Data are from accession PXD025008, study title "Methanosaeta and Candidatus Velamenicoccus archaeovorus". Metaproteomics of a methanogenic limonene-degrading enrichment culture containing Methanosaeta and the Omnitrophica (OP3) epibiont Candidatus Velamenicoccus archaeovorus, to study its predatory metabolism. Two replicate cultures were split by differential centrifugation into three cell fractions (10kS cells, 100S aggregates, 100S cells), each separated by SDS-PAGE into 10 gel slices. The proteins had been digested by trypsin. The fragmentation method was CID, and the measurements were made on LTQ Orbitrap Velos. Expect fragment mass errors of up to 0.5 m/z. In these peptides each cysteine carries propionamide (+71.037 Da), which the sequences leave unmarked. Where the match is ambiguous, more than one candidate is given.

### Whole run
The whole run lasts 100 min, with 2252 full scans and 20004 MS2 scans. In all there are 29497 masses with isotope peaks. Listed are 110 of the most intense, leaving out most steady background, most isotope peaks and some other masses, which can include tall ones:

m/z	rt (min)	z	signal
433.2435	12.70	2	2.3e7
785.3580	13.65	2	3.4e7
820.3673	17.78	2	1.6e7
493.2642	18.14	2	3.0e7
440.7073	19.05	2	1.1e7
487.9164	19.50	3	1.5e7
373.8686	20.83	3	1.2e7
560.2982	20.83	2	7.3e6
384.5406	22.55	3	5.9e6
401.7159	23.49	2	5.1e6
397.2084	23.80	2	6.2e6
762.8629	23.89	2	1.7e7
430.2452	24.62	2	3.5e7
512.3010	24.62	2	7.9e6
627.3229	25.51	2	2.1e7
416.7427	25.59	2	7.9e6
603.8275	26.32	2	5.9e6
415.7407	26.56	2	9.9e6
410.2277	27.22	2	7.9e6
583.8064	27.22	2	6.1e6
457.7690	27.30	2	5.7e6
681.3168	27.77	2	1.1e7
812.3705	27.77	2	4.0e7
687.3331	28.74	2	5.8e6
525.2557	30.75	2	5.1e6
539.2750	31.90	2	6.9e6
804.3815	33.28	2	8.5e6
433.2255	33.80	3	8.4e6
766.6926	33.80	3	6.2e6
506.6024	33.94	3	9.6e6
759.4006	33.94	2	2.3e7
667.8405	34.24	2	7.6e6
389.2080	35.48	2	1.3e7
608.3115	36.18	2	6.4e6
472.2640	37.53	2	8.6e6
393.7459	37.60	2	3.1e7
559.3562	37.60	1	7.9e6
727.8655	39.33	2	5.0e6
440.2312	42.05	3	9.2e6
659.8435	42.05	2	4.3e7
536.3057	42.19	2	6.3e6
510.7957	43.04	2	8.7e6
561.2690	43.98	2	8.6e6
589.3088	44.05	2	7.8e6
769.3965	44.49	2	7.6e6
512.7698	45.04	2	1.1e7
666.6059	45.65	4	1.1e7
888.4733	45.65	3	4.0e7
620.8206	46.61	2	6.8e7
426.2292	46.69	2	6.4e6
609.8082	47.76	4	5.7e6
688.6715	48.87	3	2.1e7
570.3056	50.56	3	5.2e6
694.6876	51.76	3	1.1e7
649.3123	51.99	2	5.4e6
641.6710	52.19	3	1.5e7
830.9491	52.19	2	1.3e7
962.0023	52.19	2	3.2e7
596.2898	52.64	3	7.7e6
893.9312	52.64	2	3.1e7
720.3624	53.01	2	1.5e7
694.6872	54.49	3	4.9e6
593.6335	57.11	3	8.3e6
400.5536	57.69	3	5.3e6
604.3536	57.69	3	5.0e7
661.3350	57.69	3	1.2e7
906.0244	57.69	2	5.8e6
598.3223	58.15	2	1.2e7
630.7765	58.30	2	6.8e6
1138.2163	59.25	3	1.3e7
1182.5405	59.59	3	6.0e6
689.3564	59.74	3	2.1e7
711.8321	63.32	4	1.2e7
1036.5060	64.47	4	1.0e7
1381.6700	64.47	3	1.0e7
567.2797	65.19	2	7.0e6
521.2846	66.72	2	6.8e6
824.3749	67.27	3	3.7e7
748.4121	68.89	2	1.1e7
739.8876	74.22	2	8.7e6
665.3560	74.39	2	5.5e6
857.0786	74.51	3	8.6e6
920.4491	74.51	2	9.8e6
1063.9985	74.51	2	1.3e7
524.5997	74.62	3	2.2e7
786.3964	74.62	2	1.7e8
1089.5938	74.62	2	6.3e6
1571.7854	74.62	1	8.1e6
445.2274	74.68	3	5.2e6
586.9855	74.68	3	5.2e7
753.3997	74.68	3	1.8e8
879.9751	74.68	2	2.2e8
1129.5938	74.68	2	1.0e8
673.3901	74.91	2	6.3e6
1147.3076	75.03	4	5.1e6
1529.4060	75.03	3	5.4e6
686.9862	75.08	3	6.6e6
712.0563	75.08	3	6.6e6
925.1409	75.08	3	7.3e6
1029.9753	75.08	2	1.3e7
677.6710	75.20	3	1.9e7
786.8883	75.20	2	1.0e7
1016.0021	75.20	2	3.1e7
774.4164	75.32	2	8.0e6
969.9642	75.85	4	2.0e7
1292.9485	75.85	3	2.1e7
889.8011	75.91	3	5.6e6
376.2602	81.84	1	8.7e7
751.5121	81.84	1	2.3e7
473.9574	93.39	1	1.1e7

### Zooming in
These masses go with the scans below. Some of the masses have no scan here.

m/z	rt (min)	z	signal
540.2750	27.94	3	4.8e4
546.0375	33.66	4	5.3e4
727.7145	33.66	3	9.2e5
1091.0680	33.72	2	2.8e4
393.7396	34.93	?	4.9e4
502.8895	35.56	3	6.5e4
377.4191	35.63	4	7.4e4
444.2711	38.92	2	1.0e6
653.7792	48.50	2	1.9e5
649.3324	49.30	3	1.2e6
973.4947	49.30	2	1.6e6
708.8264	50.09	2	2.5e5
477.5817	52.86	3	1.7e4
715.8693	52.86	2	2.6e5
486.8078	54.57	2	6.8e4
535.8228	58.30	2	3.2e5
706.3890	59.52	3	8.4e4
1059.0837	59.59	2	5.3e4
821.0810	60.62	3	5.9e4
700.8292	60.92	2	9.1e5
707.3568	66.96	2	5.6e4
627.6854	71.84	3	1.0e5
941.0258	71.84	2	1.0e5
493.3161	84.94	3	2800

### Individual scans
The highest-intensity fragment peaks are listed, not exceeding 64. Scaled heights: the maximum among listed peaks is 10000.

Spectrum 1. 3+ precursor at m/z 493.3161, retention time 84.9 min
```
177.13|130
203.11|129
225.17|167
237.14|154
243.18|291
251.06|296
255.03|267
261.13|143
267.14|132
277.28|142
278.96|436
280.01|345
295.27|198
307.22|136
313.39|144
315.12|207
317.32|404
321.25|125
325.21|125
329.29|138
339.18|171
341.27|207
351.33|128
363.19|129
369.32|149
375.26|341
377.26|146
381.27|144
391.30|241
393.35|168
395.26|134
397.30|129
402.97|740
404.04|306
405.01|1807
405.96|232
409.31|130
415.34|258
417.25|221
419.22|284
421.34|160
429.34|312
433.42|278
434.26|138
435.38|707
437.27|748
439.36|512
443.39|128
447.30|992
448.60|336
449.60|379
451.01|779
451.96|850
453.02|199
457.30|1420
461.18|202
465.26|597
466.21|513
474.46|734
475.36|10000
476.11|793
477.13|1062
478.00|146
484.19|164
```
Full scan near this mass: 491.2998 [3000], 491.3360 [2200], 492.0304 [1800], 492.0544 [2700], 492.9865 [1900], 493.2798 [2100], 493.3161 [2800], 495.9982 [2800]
Leading candidate: not identified

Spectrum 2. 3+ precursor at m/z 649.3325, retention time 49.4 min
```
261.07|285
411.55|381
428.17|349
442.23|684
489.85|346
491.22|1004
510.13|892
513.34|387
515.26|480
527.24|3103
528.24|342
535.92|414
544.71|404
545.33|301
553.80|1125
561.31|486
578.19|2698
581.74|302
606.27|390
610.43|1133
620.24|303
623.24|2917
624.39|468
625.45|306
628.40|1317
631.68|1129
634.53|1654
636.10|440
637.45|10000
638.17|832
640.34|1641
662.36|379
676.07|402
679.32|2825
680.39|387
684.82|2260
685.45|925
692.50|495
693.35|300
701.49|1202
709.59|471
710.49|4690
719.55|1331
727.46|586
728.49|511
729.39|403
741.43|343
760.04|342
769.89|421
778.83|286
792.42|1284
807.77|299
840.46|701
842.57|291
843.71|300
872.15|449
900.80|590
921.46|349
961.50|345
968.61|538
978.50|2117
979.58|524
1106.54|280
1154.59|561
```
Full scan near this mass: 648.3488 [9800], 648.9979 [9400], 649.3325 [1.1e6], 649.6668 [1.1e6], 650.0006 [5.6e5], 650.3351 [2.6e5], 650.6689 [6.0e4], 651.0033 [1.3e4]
Leading candidate: ANQNVLSLQGELTSTENK, probability 99%
Labelled peaks: 261.07 -> y2, 428.17 -> b4, 489.85 -> y9^2, 491.22 -> y4, 513.34 -> b10^2, 527.24 -> b5, 528.24 -> b5 M+1, 553.80 -> y10^2, 578.19 -> y5, 610.43 -> y11^2, 623.24 -> b6-NH3, 624.39 -> b6-NH3 M+1, 634.53 -> b12^2, 640.34 -> b6, 679.32 -> y6, 680.39 -> y6 M+1, 684.82 -> b13^2, 701.49 -> y13-H2O^2, 710.49 -> y13^2, 719.55 -> b14-H2O^2, 727.46 -> b7, 760.04 -> y14^2, 792.42 -> y7, 840.46 -> b8, 921.46 -> y8, 968.61 -> b9, 978.50 -> y9, 979.58 -> y9 M+1, 1106.54 -> y10, 1154.59 -> b11

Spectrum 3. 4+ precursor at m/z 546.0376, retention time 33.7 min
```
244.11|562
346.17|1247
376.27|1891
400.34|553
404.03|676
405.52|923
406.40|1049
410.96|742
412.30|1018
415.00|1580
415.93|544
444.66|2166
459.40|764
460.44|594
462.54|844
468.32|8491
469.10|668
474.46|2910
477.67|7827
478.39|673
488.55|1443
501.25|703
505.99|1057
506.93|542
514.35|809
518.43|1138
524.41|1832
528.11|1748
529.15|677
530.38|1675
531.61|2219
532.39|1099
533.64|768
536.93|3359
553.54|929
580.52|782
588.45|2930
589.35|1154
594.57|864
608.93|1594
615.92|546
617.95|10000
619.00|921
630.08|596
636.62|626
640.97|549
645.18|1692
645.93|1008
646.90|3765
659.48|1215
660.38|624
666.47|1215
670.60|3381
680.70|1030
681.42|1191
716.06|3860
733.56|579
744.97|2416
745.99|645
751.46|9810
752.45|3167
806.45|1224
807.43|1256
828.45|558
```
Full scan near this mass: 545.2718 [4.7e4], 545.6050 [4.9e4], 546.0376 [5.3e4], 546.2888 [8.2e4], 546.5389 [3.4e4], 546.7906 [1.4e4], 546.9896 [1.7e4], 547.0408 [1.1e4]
Leading candidate: TAAPAETGQHAAQPVYGTVLAK, probability 99%
Labelled peaks: 244.11 -> b3, 412.30 -> b5, 514.35 -> y5-NH3 or y15^3, 518.43 -> b11^2, 531.61 -> y5, 588.45 -> y6, 589.35 -> y6 M+1, 617.95 -> b13^2, 646.90 -> y19^3, 666.47 -> b14^2, 670.60 -> y20^3, 681.42 -> b8-H2O, 716.06 -> b15^2, 751.46 -> y7, 752.45 -> y7 M+1

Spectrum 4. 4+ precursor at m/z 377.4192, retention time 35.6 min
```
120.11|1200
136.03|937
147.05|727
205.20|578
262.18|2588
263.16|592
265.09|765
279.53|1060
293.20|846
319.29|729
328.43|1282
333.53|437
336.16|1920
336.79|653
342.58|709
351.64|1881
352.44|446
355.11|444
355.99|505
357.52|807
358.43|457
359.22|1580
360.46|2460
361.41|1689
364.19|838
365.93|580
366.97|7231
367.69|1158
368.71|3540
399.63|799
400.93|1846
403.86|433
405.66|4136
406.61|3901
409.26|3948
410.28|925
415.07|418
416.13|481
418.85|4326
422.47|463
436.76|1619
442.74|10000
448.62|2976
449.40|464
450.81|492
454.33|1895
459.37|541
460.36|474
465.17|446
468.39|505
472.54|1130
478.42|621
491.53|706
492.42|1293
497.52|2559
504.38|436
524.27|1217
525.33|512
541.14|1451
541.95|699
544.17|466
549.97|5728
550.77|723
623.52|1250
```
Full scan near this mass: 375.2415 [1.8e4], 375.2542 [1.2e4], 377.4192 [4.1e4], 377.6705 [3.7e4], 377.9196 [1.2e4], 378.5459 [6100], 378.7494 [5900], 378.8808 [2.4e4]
Leading candidate: YEYKHDFDFDK, probability 99%
Labelled peaks: 120.11 -> immonium F, 136.03 -> immonium Y, 147.05 -> y1, 262.18 -> y2, 293.20 -> b2, 336.16 -> y5^2, 366.97 -> b8^3, 405.66 -> y9^3, 409.26 -> y3, 410.28 -> y3 M+1, 418.85 -> b6^2, 492.42 -> b7^2, 524.27 -> y4, 525.33 -> y4 M+1, 549.97 -> b8^2, 623.52 -> b9^2

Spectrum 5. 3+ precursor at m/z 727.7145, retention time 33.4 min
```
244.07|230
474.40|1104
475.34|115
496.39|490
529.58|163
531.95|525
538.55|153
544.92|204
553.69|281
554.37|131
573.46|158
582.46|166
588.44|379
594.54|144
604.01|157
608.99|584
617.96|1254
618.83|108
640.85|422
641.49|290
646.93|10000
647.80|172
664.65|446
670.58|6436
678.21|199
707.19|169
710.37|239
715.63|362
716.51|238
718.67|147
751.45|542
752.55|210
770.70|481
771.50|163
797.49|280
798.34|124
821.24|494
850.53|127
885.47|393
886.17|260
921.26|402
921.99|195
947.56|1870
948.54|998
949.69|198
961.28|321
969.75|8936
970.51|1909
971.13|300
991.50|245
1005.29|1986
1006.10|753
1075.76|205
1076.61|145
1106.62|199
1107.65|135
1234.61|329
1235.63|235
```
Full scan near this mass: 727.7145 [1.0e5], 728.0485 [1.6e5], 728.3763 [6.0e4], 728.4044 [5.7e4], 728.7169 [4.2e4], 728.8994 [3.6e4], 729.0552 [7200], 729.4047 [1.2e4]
The same neutral mass as scan 3, in a different charge state and at about the same time. Shared peaks include that scan's b3, b13^2, y6, y7, y19^3 and y20^3.
Leading candidate: TAAPAETGQHAAQPVYGTVLAK, probability 99%
Labelled peaks: 244.07 -> b3, 474.40 -> y9^2, 544.92 -> b12-H2O^2, 553.69 -> b12^2, 588.44 -> y6, 617.96 -> b13^2, 646.93 -> y19^3, 670.58 -> y20^3, 751.45 -> y7, 752.55 -> y7 M+1, 770.70 -> y15^2, 797.49 -> b16^2, 821.24 -> y16^2, 885.47 -> y17^2, 921.26 -> y18^2, 947.56 -> y9, 948.54 -> y9 M+1, 969.75 -> y19^2, 1005.29 -> y20^2, 1075.76 -> y10, 1076.61 -> y10 M+1, 1234.61 -> b13, 1235.63 -> b13 M+1

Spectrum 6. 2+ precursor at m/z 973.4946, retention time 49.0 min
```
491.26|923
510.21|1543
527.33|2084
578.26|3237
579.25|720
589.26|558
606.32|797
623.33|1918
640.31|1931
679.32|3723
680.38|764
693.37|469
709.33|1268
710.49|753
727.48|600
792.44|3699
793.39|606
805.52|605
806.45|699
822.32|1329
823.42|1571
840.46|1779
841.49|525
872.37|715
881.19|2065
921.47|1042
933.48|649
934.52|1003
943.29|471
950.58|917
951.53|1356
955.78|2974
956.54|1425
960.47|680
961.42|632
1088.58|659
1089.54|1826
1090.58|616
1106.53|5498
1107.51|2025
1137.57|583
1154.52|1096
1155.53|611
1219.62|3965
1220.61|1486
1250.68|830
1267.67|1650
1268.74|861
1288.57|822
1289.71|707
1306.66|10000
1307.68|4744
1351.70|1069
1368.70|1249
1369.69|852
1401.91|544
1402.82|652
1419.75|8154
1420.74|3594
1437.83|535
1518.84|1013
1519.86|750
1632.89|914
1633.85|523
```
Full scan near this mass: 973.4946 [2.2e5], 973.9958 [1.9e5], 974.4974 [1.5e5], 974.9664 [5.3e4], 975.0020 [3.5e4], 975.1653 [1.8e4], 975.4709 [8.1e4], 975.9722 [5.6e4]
Same neutral mass as scan 2, at another charge and at about the same time. Recurring here: scan 2's b8, b11, y4, y5, y6, y7, y8 and y10.
Leading candidate: ANQNVLSLQGELTSTENK, probability 99%
Labelled peaks: 491.26 -> y4, 510.21 -> b5-NH3, 527.33 -> b5, 578.26 -> y5, 579.25 -> y5 M+1, 623.33 -> b6-NH3, 640.31 -> b6, 679.32 -> y6, 680.38 -> y6 M+1, 709.33 -> b7-H2O, 727.48 -> b7, 792.44 -> y7, 793.39 -> y7 M+1, 822.32 -> b8-H2O, 823.42 -> b8-NH3, 840.46 -> b8, 841.49 -> b8 M+1, 881.19 -> y16^2, 921.47 -> y8, 950.58 -> b9-H2O, 951.53 -> b9-NH3, 960.47 -> y9-H2O, 1088.58 -> y10-H2O, 1089.54 -> y10-NH3, 1090.58 -> y10-NH3 M+1, 1106.53 -> y10, 1107.51 -> y10 M+1, 1137.57 -> b11-NH3, 1154.52 -> b11, 1155.53 -> b11 M+1, 1219.62 -> y11, 1220.61 -> y11 M+1, 1250.68 -> b12-NH3, 1267.67 -> b12, 1268.74 -> b12 M+1, 1288.57 -> y12-H2O, 1306.66 -> y12, 1307.68 -> y12 M+1, 1351.70 -> b13-NH3, 1368.70 -> b13, 1369.69 -> b13 M+1, 1402.82 -> y13-NH3, 1419.75 -> y13, 1420.74 -> y13 M+1, 1437.83 -> b14-H2O, 1518.84 -> y14, 1519.86 -> y14 M+1, 1632.89 -> y15, 1633.85 -> y15 M+1

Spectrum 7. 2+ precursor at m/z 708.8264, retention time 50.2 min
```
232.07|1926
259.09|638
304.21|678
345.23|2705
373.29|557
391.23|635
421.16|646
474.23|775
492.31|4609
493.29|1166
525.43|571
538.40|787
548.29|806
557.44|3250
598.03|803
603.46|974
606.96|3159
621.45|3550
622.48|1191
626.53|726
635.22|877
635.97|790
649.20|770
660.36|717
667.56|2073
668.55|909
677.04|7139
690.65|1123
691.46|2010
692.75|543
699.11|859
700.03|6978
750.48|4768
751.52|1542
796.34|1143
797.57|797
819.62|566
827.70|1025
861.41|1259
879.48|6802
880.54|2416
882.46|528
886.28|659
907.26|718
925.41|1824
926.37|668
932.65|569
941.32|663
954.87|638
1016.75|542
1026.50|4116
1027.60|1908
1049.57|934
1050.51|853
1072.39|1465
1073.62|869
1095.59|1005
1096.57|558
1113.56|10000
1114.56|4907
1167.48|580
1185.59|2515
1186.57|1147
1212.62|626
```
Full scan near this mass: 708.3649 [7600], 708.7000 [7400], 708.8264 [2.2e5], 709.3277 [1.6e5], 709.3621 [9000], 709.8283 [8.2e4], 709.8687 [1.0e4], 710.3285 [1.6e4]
Leading candidate: FGVSM[Oxidation]EEEFLGR, probability 99%
Labelled peaks: 232.07 -> y2, 304.21 -> b3, 345.23 -> y3, 373.29 -> b4-H2O, 391.23 -> b4, 492.31 -> y4, 493.29 -> y4 M+1, 538.40 -> b5, 548.29 -> y9-H2O^2, 557.44 -> y9^2, 598.03 -> y10-H2O^2, 603.46 -> y5-H2O, 606.96 -> y10^2, 621.45 -> y5, 622.48 -> y5 M+1, 649.20 -> b6-H2O, 700.03 -> parent-H2O^2, 750.48 -> y6, 751.52 -> y6 M+1, 796.34 -> b7, 861.41 -> y7-H2O, 879.48 -> y7, 880.54 -> y7 M+1, 907.26 -> b8-H2O, 925.41 -> b8, 926.37 -> b8 M+1, 1026.50 -> y8, 1027.60 -> y8 M+1, 1072.39 -> b9, 1095.59 -> y9-H2O, 1113.56 -> y9, 1114.56 -> y9 M+1, 1167.48 -> b10-H2O, 1185.59 -> b10, 1186.57 -> b10 M+1, 1212.62 -> y10

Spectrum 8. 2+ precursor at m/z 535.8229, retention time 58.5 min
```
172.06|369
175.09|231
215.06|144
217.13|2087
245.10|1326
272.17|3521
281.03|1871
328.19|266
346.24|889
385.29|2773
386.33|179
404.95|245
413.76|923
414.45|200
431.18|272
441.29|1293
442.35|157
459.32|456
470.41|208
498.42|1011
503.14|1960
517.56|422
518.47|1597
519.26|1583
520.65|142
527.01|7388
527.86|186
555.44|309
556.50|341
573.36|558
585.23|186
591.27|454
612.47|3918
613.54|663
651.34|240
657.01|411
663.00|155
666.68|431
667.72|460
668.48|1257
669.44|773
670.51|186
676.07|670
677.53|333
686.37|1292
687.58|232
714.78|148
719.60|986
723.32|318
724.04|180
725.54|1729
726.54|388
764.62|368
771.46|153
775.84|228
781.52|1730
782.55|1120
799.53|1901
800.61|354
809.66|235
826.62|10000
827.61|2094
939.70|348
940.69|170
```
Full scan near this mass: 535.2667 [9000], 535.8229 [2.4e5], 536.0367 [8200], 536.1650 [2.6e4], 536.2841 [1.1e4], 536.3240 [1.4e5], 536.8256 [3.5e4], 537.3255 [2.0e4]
Leading candidate: MITINLLPR, probability 99%
Labelled peaks: 175.09 -> y1, 217.13 -> a2, 245.10 -> b2, 272.17 -> y2, 328.19 -> b3-H2O, 346.24 -> b3, 385.29 -> y3, 386.33 -> y3 M+1, 413.76 -> y7^2, 441.29 -> b4-H2O, 442.35 -> b4-H2O M+1, 459.32 -> b4, 470.41 -> y8^2, 498.42 -> y4, 527.01 -> parent-H2O^2, 555.44 -> b5-H2O, 573.36 -> b5, 612.47 -> y5, 613.54 -> y5 M+1, 668.48 -> b6-H2O, 686.37 -> b6, 725.54 -> y6, 726.54 -> y6 M+1, 781.52 -> b7-H2O, 799.53 -> b7, 800.61 -> b7 M+1, 826.62 -> y7, 827.61 -> y7 M+1, 939.70 -> y8, 940.69 -> y8 M+1

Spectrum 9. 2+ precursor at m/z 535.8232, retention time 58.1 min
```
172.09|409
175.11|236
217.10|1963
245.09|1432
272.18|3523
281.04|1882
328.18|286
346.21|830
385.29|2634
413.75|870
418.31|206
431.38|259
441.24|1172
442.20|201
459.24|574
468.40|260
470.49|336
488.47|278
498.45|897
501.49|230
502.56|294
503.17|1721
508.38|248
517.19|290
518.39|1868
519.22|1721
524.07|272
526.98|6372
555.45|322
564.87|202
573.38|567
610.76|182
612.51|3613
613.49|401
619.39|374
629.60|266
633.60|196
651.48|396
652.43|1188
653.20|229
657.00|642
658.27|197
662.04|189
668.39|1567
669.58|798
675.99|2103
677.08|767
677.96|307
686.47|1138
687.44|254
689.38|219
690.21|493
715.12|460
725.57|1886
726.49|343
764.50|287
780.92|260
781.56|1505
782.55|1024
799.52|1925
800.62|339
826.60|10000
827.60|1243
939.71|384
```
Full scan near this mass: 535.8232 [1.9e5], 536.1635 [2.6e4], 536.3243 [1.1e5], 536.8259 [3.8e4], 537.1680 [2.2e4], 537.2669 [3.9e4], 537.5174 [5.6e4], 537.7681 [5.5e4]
The same precursor as scan 8 and at about the same time. Shared peaks include scan 8's y3, y4, y5, y6, y7, y7^2, y8 and y8^2.
Leading candidate: MITINLLPR, probability 99%
Labelled peaks: 175.11 -> y1, 217.10 -> a2, 245.09 -> b2, 272.18 -> y2, 328.18 -> b3-H2O, 346.21 -> b3, 385.29 -> y3, 413.75 -> y7^2, 441.24 -> b4-H2O, 442.20 -> b4-H2O M+1, 459.24 -> b4, 470.49 -> y8^2, 498.45 -> y4, 526.98 -> parent-H2O^2, 573.38 -> b5, 612.51 -> y5, 613.49 -> y5 M+1, 668.39 -> b6-H2O, 669.58 -> b6-H2O M+1, 686.47 -> b6, 687.44 -> b6 M+1, 725.57 -> y6, 726.49 -> y6 M+1, 781.56 -> b7-H2O, 799.52 -> b7, 800.62 -> b7 M+1, 826.60 -> y7, 827.60 -> y7 M+1, 939.71 -> y8

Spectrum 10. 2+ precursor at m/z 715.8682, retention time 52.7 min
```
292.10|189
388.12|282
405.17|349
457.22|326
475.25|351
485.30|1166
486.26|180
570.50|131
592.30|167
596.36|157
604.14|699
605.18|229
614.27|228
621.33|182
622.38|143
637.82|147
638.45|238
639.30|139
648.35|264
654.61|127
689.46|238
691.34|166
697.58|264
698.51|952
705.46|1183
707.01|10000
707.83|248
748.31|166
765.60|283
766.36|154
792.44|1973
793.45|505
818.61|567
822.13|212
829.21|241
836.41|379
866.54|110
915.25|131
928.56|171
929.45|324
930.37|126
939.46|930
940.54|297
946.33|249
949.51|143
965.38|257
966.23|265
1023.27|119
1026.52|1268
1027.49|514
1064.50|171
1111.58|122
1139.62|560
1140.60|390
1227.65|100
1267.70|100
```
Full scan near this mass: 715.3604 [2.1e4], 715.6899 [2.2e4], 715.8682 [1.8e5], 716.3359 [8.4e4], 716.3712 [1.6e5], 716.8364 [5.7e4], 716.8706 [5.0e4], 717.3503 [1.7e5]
Leading candidate: QYLSFSGYPAGLK, probability 99%
Labelled peaks: 405.17 -> b3, 475.25 -> b4-NH3, 485.30 -> y5, 486.26 -> y5 M+1, 648.35 -> y6, 705.46 -> y7, 707.01 -> parent-H2O^2, 792.44 -> y8, 793.45 -> y8 M+1, 929.45 -> b8-NH3, 930.37 -> b8-NH3 M+1, 939.46 -> y9, 940.54 -> y9 M+1, 946.33 -> b8, 1026.52 -> y10, 1027.49 -> y10 M+1, 1139.62 -> y11, 1140.60 -> y11 M+1

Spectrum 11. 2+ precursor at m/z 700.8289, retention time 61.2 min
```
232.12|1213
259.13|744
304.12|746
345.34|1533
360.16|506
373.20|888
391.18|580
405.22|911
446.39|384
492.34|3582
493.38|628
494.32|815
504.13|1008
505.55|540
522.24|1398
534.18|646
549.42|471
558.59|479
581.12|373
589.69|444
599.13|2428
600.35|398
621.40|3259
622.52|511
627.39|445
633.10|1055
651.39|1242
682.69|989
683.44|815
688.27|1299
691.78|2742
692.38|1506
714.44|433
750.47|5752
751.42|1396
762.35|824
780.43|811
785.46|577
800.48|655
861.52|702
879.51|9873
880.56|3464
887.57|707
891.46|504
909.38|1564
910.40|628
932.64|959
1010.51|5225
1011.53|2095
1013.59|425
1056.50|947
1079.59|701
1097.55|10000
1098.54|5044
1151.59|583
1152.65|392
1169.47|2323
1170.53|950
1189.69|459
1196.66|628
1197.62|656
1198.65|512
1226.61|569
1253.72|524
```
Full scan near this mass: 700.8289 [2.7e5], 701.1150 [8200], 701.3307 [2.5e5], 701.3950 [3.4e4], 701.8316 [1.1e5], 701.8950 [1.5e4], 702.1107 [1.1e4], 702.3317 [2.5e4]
Relative to scan 7, the neutral mass is about 16.00 Da lighter. Recurring here: scan 7's b3, b4, y2, y3, y4, y5, y6 and y7. Moved by the same mass: that scan's b5 to 522.24, b7 to 780.43, b8 to 909.38, b9 to 1056.50, b10 to 1169.47.
Leading candidate: FGVSMEEEFLGR, probability 99%
Labelled peaks: 232.12 -> y2, 304.12 -> b3, 345.34 -> y3, 373.20 -> b4-H2O, 391.18 -> b4, 492.34 -> y4, 493.38 -> y4 M+1, 494.32 -> a5, 504.13 -> b5-H2O, 522.24 -> b5, 549.42 -> y9^2, 599.13 -> y10^2, 621.40 -> y5, 622.52 -> y5 M+1, 627.39 -> y11^2, 651.39 -> b6, 691.78 -> parent-H2O^2, 750.47 -> y6, 751.42 -> y6 M+1, 762.35 -> b7-H2O, 780.43 -> b7, 861.52 -> y7-H2O, 879.51 -> y7, 880.56 -> y7 M+1, 891.46 -> b8-H2O, 909.38 -> b8, 910.40 -> b8 M+1, 1010.51 -> y8, 1011.53 -> y8 M+1, 1056.50 -> b9, 1079.59 -> y9-H2O, 1097.55 -> y9, 1098.54 -> y9 M+1, 1151.59 -> b10-H2O, 1152.65 -> b10-H2O M+1, 1169.47 -> b10, 1170.53 -> b10 M+1, 1196.66 -> y10, 1226.61 -> b11, 1253.72 -> y11

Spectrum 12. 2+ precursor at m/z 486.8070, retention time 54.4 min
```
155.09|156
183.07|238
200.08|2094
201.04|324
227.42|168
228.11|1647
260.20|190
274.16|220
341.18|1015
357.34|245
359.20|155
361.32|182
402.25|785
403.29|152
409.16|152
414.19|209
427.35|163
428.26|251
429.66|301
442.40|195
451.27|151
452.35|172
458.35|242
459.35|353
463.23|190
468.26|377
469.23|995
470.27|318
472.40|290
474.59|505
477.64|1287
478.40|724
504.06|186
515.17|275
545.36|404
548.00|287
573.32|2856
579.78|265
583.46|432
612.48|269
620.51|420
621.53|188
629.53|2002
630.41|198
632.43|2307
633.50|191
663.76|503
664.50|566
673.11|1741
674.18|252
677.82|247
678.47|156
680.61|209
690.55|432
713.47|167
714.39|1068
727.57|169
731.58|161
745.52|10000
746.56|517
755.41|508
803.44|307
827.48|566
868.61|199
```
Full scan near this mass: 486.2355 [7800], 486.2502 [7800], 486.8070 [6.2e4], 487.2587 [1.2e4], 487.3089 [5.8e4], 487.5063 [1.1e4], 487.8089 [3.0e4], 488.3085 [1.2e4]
Leading candidate: NILSAIITK, probability 95%
Labelled peaks: 200.08 -> a2, 228.11 -> b2, 341.18 -> b3, 428.26 -> b4, 477.64 -> parent-H2O^2, 545.36 -> y5, 612.48 -> b6, 632.43 -> y6, 633.50 -> y6 M+1, 745.52 -> y7, 746.56 -> y7 M+1

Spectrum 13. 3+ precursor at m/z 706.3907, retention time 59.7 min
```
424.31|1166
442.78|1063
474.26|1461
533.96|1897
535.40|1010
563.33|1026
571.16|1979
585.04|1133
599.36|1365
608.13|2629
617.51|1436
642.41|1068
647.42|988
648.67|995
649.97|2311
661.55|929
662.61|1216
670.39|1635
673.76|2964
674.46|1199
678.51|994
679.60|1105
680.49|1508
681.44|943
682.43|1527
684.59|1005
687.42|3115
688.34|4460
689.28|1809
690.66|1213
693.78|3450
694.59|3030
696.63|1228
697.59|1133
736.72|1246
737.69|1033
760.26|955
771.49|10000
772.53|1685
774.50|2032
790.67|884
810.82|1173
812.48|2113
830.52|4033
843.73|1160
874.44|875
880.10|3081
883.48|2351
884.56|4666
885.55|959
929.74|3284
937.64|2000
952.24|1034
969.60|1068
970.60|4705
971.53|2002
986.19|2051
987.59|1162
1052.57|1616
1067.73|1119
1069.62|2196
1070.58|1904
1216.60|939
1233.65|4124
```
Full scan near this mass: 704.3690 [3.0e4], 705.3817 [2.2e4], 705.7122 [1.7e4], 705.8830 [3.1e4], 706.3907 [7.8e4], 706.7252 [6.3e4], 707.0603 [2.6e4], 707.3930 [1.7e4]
Leading candidate: VLGNITVGDNSYIGANAVVLK, probability 90%
Labelled peaks: 617.51 -> b12^2, 682.43 -> y13^2, 771.49 -> y8, 772.53 -> y8 M+1, 830.52 -> b17^2, 880.10 -> b18^2, 884.56 -> y9, 885.55 -> y9 M+1, 929.74 -> b19^2, 986.19 -> b20^2, 1233.65 -> b12

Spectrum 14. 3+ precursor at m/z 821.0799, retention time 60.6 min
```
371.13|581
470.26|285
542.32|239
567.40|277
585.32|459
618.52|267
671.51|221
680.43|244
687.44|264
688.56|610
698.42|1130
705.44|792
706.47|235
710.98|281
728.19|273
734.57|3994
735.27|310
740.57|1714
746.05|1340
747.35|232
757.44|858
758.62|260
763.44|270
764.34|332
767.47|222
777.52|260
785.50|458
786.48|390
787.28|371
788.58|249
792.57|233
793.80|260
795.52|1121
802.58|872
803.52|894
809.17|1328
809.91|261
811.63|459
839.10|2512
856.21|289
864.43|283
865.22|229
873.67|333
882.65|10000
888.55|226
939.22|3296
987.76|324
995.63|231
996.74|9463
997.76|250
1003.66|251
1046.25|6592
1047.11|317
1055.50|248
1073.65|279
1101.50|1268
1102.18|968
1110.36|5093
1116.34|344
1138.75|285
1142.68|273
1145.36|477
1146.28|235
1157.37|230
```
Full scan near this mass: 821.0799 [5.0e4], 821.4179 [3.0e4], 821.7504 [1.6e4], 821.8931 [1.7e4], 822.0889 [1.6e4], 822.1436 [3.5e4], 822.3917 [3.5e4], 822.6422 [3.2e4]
Leading candidate: LEQVDISSVDSTALDDLKAEQGK, probability 99%
Labelled peaks: 371.13 -> b3, 470.26 -> b4, 585.32 -> b5, 688.56 -> y13^2, 698.42 -> b6, 740.57 -> y21^3, 746.05 -> y14^2, 757.44 -> a7, 767.47 -> b7-H2O, 785.50 -> b7, 795.52 -> y15^2, 839.10 -> y16^2, 882.65 -> y17^2, 888.55 -> y8, 939.22 -> y18^2, 996.74 -> y19^2, 1003.66 -> y9, 1046.25 -> y20^2, 1101.50 -> y21-H2O^2 or y21-NH3^2, 1110.36 -> y21^2

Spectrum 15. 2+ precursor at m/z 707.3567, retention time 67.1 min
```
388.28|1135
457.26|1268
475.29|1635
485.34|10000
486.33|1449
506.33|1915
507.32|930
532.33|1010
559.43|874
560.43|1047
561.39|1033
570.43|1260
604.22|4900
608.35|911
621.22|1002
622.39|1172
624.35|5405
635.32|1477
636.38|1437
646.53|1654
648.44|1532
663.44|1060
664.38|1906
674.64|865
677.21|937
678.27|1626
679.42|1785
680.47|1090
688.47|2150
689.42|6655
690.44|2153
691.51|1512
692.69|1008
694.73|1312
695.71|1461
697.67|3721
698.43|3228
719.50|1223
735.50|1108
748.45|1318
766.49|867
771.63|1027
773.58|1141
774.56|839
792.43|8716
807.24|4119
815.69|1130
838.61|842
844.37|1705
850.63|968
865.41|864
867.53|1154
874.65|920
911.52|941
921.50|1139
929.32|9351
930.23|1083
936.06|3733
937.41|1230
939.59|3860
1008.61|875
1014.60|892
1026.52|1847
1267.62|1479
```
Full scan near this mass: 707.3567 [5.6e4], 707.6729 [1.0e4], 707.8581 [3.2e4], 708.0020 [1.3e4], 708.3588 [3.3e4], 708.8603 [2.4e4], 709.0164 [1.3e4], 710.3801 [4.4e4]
Relative to scan 10, this peptide measures about 17.02 Da lighter. The peaks in common include that scan's y5, y6, y8 and y9. Shifted by that mass: scan 10's b8 to 929.32.
Leading candidate: [Gln->pyro-Glu]-QYLSFSGYPAGLK, probability 99%
Labelled peaks: 388.28 -> y4 or b3, 457.26 -> b4-H2O, 475.29 -> b4, 485.34 -> y5, 486.33 -> y5 M+1, 570.43 -> y11^2, 604.22 -> b5-H2O, 622.39 -> b5, 648.44 -> y6, 748.45 -> b7-H2O, 766.49 -> b7, 792.43 -> y8, 911.52 -> b8-H2O, 921.50 -> y9-H2O, 929.32 -> b8, 930.23 -> b8 M+1, 939.59 -> y9, 1026.52 -> y10 or b9, 1267.62 -> b12

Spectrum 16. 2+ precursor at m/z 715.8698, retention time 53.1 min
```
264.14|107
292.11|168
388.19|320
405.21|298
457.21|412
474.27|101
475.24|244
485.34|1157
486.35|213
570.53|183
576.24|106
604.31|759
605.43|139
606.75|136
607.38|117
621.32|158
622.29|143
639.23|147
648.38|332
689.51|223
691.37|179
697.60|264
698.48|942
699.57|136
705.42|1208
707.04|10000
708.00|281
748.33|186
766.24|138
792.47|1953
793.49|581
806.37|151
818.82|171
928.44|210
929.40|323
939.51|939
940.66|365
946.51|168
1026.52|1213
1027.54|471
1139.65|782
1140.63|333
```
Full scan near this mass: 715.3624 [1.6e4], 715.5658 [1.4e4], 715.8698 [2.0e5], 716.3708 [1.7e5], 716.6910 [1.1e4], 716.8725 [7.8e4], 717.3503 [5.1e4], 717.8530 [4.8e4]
The same precursor as scan 10 and at about the same time. Shared peaks include that scan's b3, y5, y6, y7, y8, y9, y10 and y11.
Leading candidate: QYLSFSGYPAGLK, probability 99%
Labelled peaks: 405.21 -> b3, 474.27 -> b4-H2O, 475.24 -> b4-NH3, 485.34 -> y5, 486.35 -> y5 M+1, 648.38 -> y6, 705.42 -> y7, 707.04 -> parent-H2O^2, 792.47 -> y8, 793.49 -> y8 M+1, 928.44 -> b8-H2O, 929.40 -> b8-NH3, 939.51 -> y9, 940.66 -> y9 M+1, 1026.52 -> y10, 1027.54 -> y10 M+1, 1139.65 -> y11, 1140.63 -> y11 M+1

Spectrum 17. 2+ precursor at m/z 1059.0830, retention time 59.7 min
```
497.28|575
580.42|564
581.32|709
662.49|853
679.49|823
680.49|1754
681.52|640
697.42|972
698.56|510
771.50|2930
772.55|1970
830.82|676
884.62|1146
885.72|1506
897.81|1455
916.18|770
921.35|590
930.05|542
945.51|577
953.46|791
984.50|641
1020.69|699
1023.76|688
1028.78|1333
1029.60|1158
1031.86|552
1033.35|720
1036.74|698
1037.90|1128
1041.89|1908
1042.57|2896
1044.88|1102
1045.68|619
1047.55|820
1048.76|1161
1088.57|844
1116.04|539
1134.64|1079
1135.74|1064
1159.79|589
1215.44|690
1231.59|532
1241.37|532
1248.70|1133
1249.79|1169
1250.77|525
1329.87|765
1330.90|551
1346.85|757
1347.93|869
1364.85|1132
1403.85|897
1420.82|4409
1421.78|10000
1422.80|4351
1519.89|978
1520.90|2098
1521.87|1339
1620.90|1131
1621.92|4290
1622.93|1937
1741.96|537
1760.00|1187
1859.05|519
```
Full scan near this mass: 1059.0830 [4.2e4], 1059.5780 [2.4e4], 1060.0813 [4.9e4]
Leading candidate: VLGNITVGDNSYIGANAVVLK, probability 99%
Labelled peaks: 497.28 -> b5, 580.42 -> b6-H2O, 581.32 -> b6-NH3, 679.49 -> b7-H2O, 680.49 -> b7-NH3, 681.52 -> b7-NH3 M+1, 697.42 -> b7, 698.56 -> b7 M+1, 771.50 -> y8, 884.62 -> y9, 1042.57 -> a11, 1047.55 -> y10, 1134.64 -> y11, 1248.70 -> y12, 1403.85 -> b14, 1420.82 -> y14, 1519.89 -> y15, 1620.90 -> y16, 1741.96 -> b18-NH3

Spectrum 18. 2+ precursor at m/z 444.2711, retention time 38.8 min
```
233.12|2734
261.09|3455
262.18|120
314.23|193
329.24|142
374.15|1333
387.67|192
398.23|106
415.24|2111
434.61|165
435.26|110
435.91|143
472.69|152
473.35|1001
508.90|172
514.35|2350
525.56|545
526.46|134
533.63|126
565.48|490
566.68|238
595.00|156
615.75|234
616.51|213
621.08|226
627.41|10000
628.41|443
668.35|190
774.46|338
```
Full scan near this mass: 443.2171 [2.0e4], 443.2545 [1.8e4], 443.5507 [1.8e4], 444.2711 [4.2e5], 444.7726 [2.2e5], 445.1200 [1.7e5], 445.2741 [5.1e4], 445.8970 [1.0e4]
Leading candidate: LFIVPGNK, probability 99%
Labelled peaks: 233.12 -> a2, 261.09 -> y2 or b2, 374.15 -> b3, 415.24 -> y4, 473.35 -> b4, 514.35 -> y5, 627.41 -> y6, 628.41 -> y6 M+1, 774.46 -> y7

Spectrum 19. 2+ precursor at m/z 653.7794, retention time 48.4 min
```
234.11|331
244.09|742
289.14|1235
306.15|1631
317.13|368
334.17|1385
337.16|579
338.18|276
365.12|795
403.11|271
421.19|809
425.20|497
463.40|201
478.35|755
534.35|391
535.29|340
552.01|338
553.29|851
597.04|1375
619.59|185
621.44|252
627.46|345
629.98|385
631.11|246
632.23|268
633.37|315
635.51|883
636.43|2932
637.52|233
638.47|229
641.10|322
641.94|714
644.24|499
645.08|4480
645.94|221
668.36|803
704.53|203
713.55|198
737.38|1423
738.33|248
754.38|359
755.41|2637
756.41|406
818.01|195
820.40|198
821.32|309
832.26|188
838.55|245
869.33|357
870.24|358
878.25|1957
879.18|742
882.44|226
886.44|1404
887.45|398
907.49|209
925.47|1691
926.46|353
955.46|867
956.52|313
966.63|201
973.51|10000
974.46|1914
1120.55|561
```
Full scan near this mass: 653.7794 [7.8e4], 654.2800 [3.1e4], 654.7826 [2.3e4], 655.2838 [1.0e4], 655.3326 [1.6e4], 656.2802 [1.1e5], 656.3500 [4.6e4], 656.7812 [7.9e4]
Leading candidate: WFSMSDQSYR, probability 99%
Labelled peaks: 306.15 -> a2, 334.17 -> b2, 421.19 -> b3, 425.20 -> y3, 534.35 -> b4-H2O, 553.29 -> y4, 645.08 -> parent-H2O^2, 668.36 -> y5, 737.38 -> y6-H2O, 754.38 -> b6, 755.41 -> y6, 756.41 -> y6 M+1, 869.33 -> y7-NH3, 882.44 -> b7, 886.44 -> y7, 887.45 -> y7 M+1, 955.46 -> y8-H2O, 973.51 -> y8, 974.46 -> y8 M+1, 1120.55 -> y9

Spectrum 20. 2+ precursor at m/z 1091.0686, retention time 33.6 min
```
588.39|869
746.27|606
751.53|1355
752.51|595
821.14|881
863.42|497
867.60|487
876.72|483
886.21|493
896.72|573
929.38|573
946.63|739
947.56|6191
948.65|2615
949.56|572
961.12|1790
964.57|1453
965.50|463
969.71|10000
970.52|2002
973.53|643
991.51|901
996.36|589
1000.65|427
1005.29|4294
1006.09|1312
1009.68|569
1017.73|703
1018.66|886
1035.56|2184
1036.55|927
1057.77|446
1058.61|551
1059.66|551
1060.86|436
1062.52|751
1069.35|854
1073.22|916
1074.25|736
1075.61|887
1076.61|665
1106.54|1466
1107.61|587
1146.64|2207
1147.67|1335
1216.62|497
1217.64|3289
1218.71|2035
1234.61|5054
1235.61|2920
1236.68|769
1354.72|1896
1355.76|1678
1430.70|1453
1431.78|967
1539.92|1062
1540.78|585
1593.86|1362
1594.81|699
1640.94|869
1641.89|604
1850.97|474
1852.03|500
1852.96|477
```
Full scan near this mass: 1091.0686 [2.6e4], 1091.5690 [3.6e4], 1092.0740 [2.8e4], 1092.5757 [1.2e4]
Same neutral mass as scan 5, at another charge and at about the same time. Recurring here: scan 5's b13, y6, y7, y9, y10, y16^2, y19^2 and y20^2.
Leading candidate: TAAPAETGQHAAQPVYGTVLAK, probability 99%
Labelled peaks: 588.39 -> y6, 751.53 -> y7, 752.51 -> y7 M+1, 821.14 -> y16^2, 946.63 -> b10-H2O, 947.56 -> y9, 948.65 -> y9 M+1, 964.57 -> b10, 965.50 -> b10 M+1, 969.71 -> y19^2, 1005.29 -> y20^2, 1035.56 -> b11, 1036.55 -> b11 M+1, 1057.77 -> y10-H2O, 1058.61 -> y10-NH3, 1075.61 -> y10, 1076.61 -> y10 M+1, 1106.54 -> b12, 1107.61 -> b12 M+1, 1146.64 -> y11, 1147.67 -> y11 M+1, 1216.62 -> b13-H2O, 1217.64 -> y12, 1218.71 -> y12 M+1, 1234.61 -> b13, 1235.61 -> b13 M+1, 1354.72 -> y13, 1355.76 -> y13 M+1, 1430.70 -> b15, 1431.78 -> b15 M+1, 1539.92 -> y15, 1540.78 -> y15 M+1, 1593.86 -> b16, 1594.81 -> b16 M+1, 1640.94 -> y16, 1641.89 -> y16 M+1, 1850.97 -> b19, 1852.03 -> b19 M+1

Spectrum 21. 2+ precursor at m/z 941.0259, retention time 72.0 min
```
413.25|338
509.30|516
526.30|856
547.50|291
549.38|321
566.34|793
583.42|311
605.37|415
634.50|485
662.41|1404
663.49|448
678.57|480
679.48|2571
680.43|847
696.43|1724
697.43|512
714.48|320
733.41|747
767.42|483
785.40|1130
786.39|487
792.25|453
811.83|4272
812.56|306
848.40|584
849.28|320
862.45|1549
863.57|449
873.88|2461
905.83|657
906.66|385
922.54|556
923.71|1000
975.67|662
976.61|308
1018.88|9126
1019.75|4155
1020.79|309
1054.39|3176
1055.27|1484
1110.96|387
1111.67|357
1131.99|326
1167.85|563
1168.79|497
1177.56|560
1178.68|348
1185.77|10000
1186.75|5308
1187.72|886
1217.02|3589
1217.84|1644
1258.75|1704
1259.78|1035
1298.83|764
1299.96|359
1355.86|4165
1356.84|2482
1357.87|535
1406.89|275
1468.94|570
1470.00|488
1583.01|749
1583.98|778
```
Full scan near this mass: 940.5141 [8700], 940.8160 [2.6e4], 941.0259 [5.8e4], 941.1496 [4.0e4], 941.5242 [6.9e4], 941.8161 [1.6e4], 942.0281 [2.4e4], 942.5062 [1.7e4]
Leading candidate: NAINIGLPLIEADTTGIR, probability 99%
Labelled peaks: 413.25 -> b4, 509.30 -> b5-NH3, 526.30 -> b5, 547.50 -> y5, 566.34 -> b6-NH3, 583.42 -> b6, 662.41 -> y6, 663.49 -> y6 M+1, 679.48 -> b7-NH3, 680.43 -> b7-NH3 M+1, 696.43 -> b7, 697.43 -> b7 M+1, 733.41 -> y7, 792.25 -> y15^2, 862.45 -> y8, 863.57 -> y8 M+1, 975.67 -> y9, 976.61 -> y9 M+1, 1185.77 -> y11, 1186.75 -> y11 M+1, 1298.83 -> y12, 1299.96 -> y12 M+1, 1355.86 -> y13, 1356.84 -> y13 M+1, 1468.94 -> y14, 1470.00 -> y14 M+1, 1583.01 -> y15, 1583.98 -> y15 M+1

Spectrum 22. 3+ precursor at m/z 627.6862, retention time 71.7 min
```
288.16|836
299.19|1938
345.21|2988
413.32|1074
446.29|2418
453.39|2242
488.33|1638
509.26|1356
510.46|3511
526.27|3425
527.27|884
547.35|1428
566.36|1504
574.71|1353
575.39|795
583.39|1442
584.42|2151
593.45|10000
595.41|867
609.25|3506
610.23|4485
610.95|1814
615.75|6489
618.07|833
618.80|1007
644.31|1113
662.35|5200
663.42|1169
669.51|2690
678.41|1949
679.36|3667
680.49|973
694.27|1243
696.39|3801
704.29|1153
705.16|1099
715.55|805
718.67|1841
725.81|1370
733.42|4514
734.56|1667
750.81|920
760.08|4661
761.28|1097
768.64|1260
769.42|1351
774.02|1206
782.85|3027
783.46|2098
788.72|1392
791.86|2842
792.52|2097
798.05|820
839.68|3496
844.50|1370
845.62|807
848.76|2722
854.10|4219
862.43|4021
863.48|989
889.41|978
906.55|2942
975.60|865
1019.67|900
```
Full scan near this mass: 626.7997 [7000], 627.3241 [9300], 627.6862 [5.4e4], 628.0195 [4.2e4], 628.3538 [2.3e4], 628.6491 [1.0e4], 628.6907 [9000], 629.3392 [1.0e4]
The same neutral mass as scan 21, in a different charge state and at about the same time. Shared peaks include scan 21's b6, b7, y5, y6, y7, y8, y9 and y15^2.
Leading candidate: NAINIGLPLIEADTTGIR, probability 99%
Labelled peaks: 288.16 -> y2, 299.19 -> b3, 345.21 -> y3, 446.29 -> y4, 488.33 -> y9^2, 509.26 -> b5-NH3, 510.46 -> b10^2, 526.27 -> b5, 527.27 -> b5 M+1, 547.35 -> y5, 583.39 -> b6, 593.45 -> y11^2, 610.23 -> b12^2, 644.31 -> y6-H2O, 662.35 -> y6, 663.42 -> y6 M+1, 678.41 -> y13^2 or b7-H2O, 679.36 -> b7-NH3, 680.49 -> b7-NH3 M+1, 696.39 -> b7, 718.67 -> b14^2, 733.42 -> y7, 734.56 -> y7 M+1, 760.08 -> b15-H2O^2, 791.86 -> y15^2, 848.76 -> y16^2, 854.10 -> b17^2, 862.43 -> y8, 863.48 -> y8 M+1, 906.55 -> b9, 975.60 -> y9, 1019.67 -> b10

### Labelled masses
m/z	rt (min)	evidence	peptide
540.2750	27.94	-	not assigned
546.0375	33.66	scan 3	TAAPAETGQHAAQPVYGTVLAK
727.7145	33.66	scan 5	TAAPAETGQHAAQPVYGTVLAK
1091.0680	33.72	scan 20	TAAPAETGQHAAQPVYGTVLAK
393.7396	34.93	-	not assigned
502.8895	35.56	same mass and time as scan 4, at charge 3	YEYKHDFDFDK
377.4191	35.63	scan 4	YEYKHDFDFDK
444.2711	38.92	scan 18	LFIVPGNK
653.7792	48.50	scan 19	WFSMSDQSYR
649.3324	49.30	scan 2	ANQNVLSLQGELTSTENK
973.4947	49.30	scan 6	ANQNVLSLQGELTSTENK
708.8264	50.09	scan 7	FGVSM[Oxidation]EEEFLGR
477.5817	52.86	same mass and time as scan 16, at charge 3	QYLSFSGYPAGLK
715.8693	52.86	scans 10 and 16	QYLSFSGYPAGLK
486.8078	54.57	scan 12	NILSAIITK
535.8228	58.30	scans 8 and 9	MITINLLPR
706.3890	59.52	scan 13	VLGNITVGDNSYIGANAVVLK
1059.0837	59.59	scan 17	VLGNITVGDNSYIGANAVVLK
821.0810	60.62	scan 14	LEQVDISSVDSTALDDLKAEQGK
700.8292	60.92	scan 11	FGVSMEEEFLGR
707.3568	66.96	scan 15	[Gln->pyro-Glu]-QYLSFSGYPAGLK
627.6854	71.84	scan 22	NAINIGLPLIEADTTGIR
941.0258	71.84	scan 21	NAINIGLPLIEADTTGIR
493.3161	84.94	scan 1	not assigned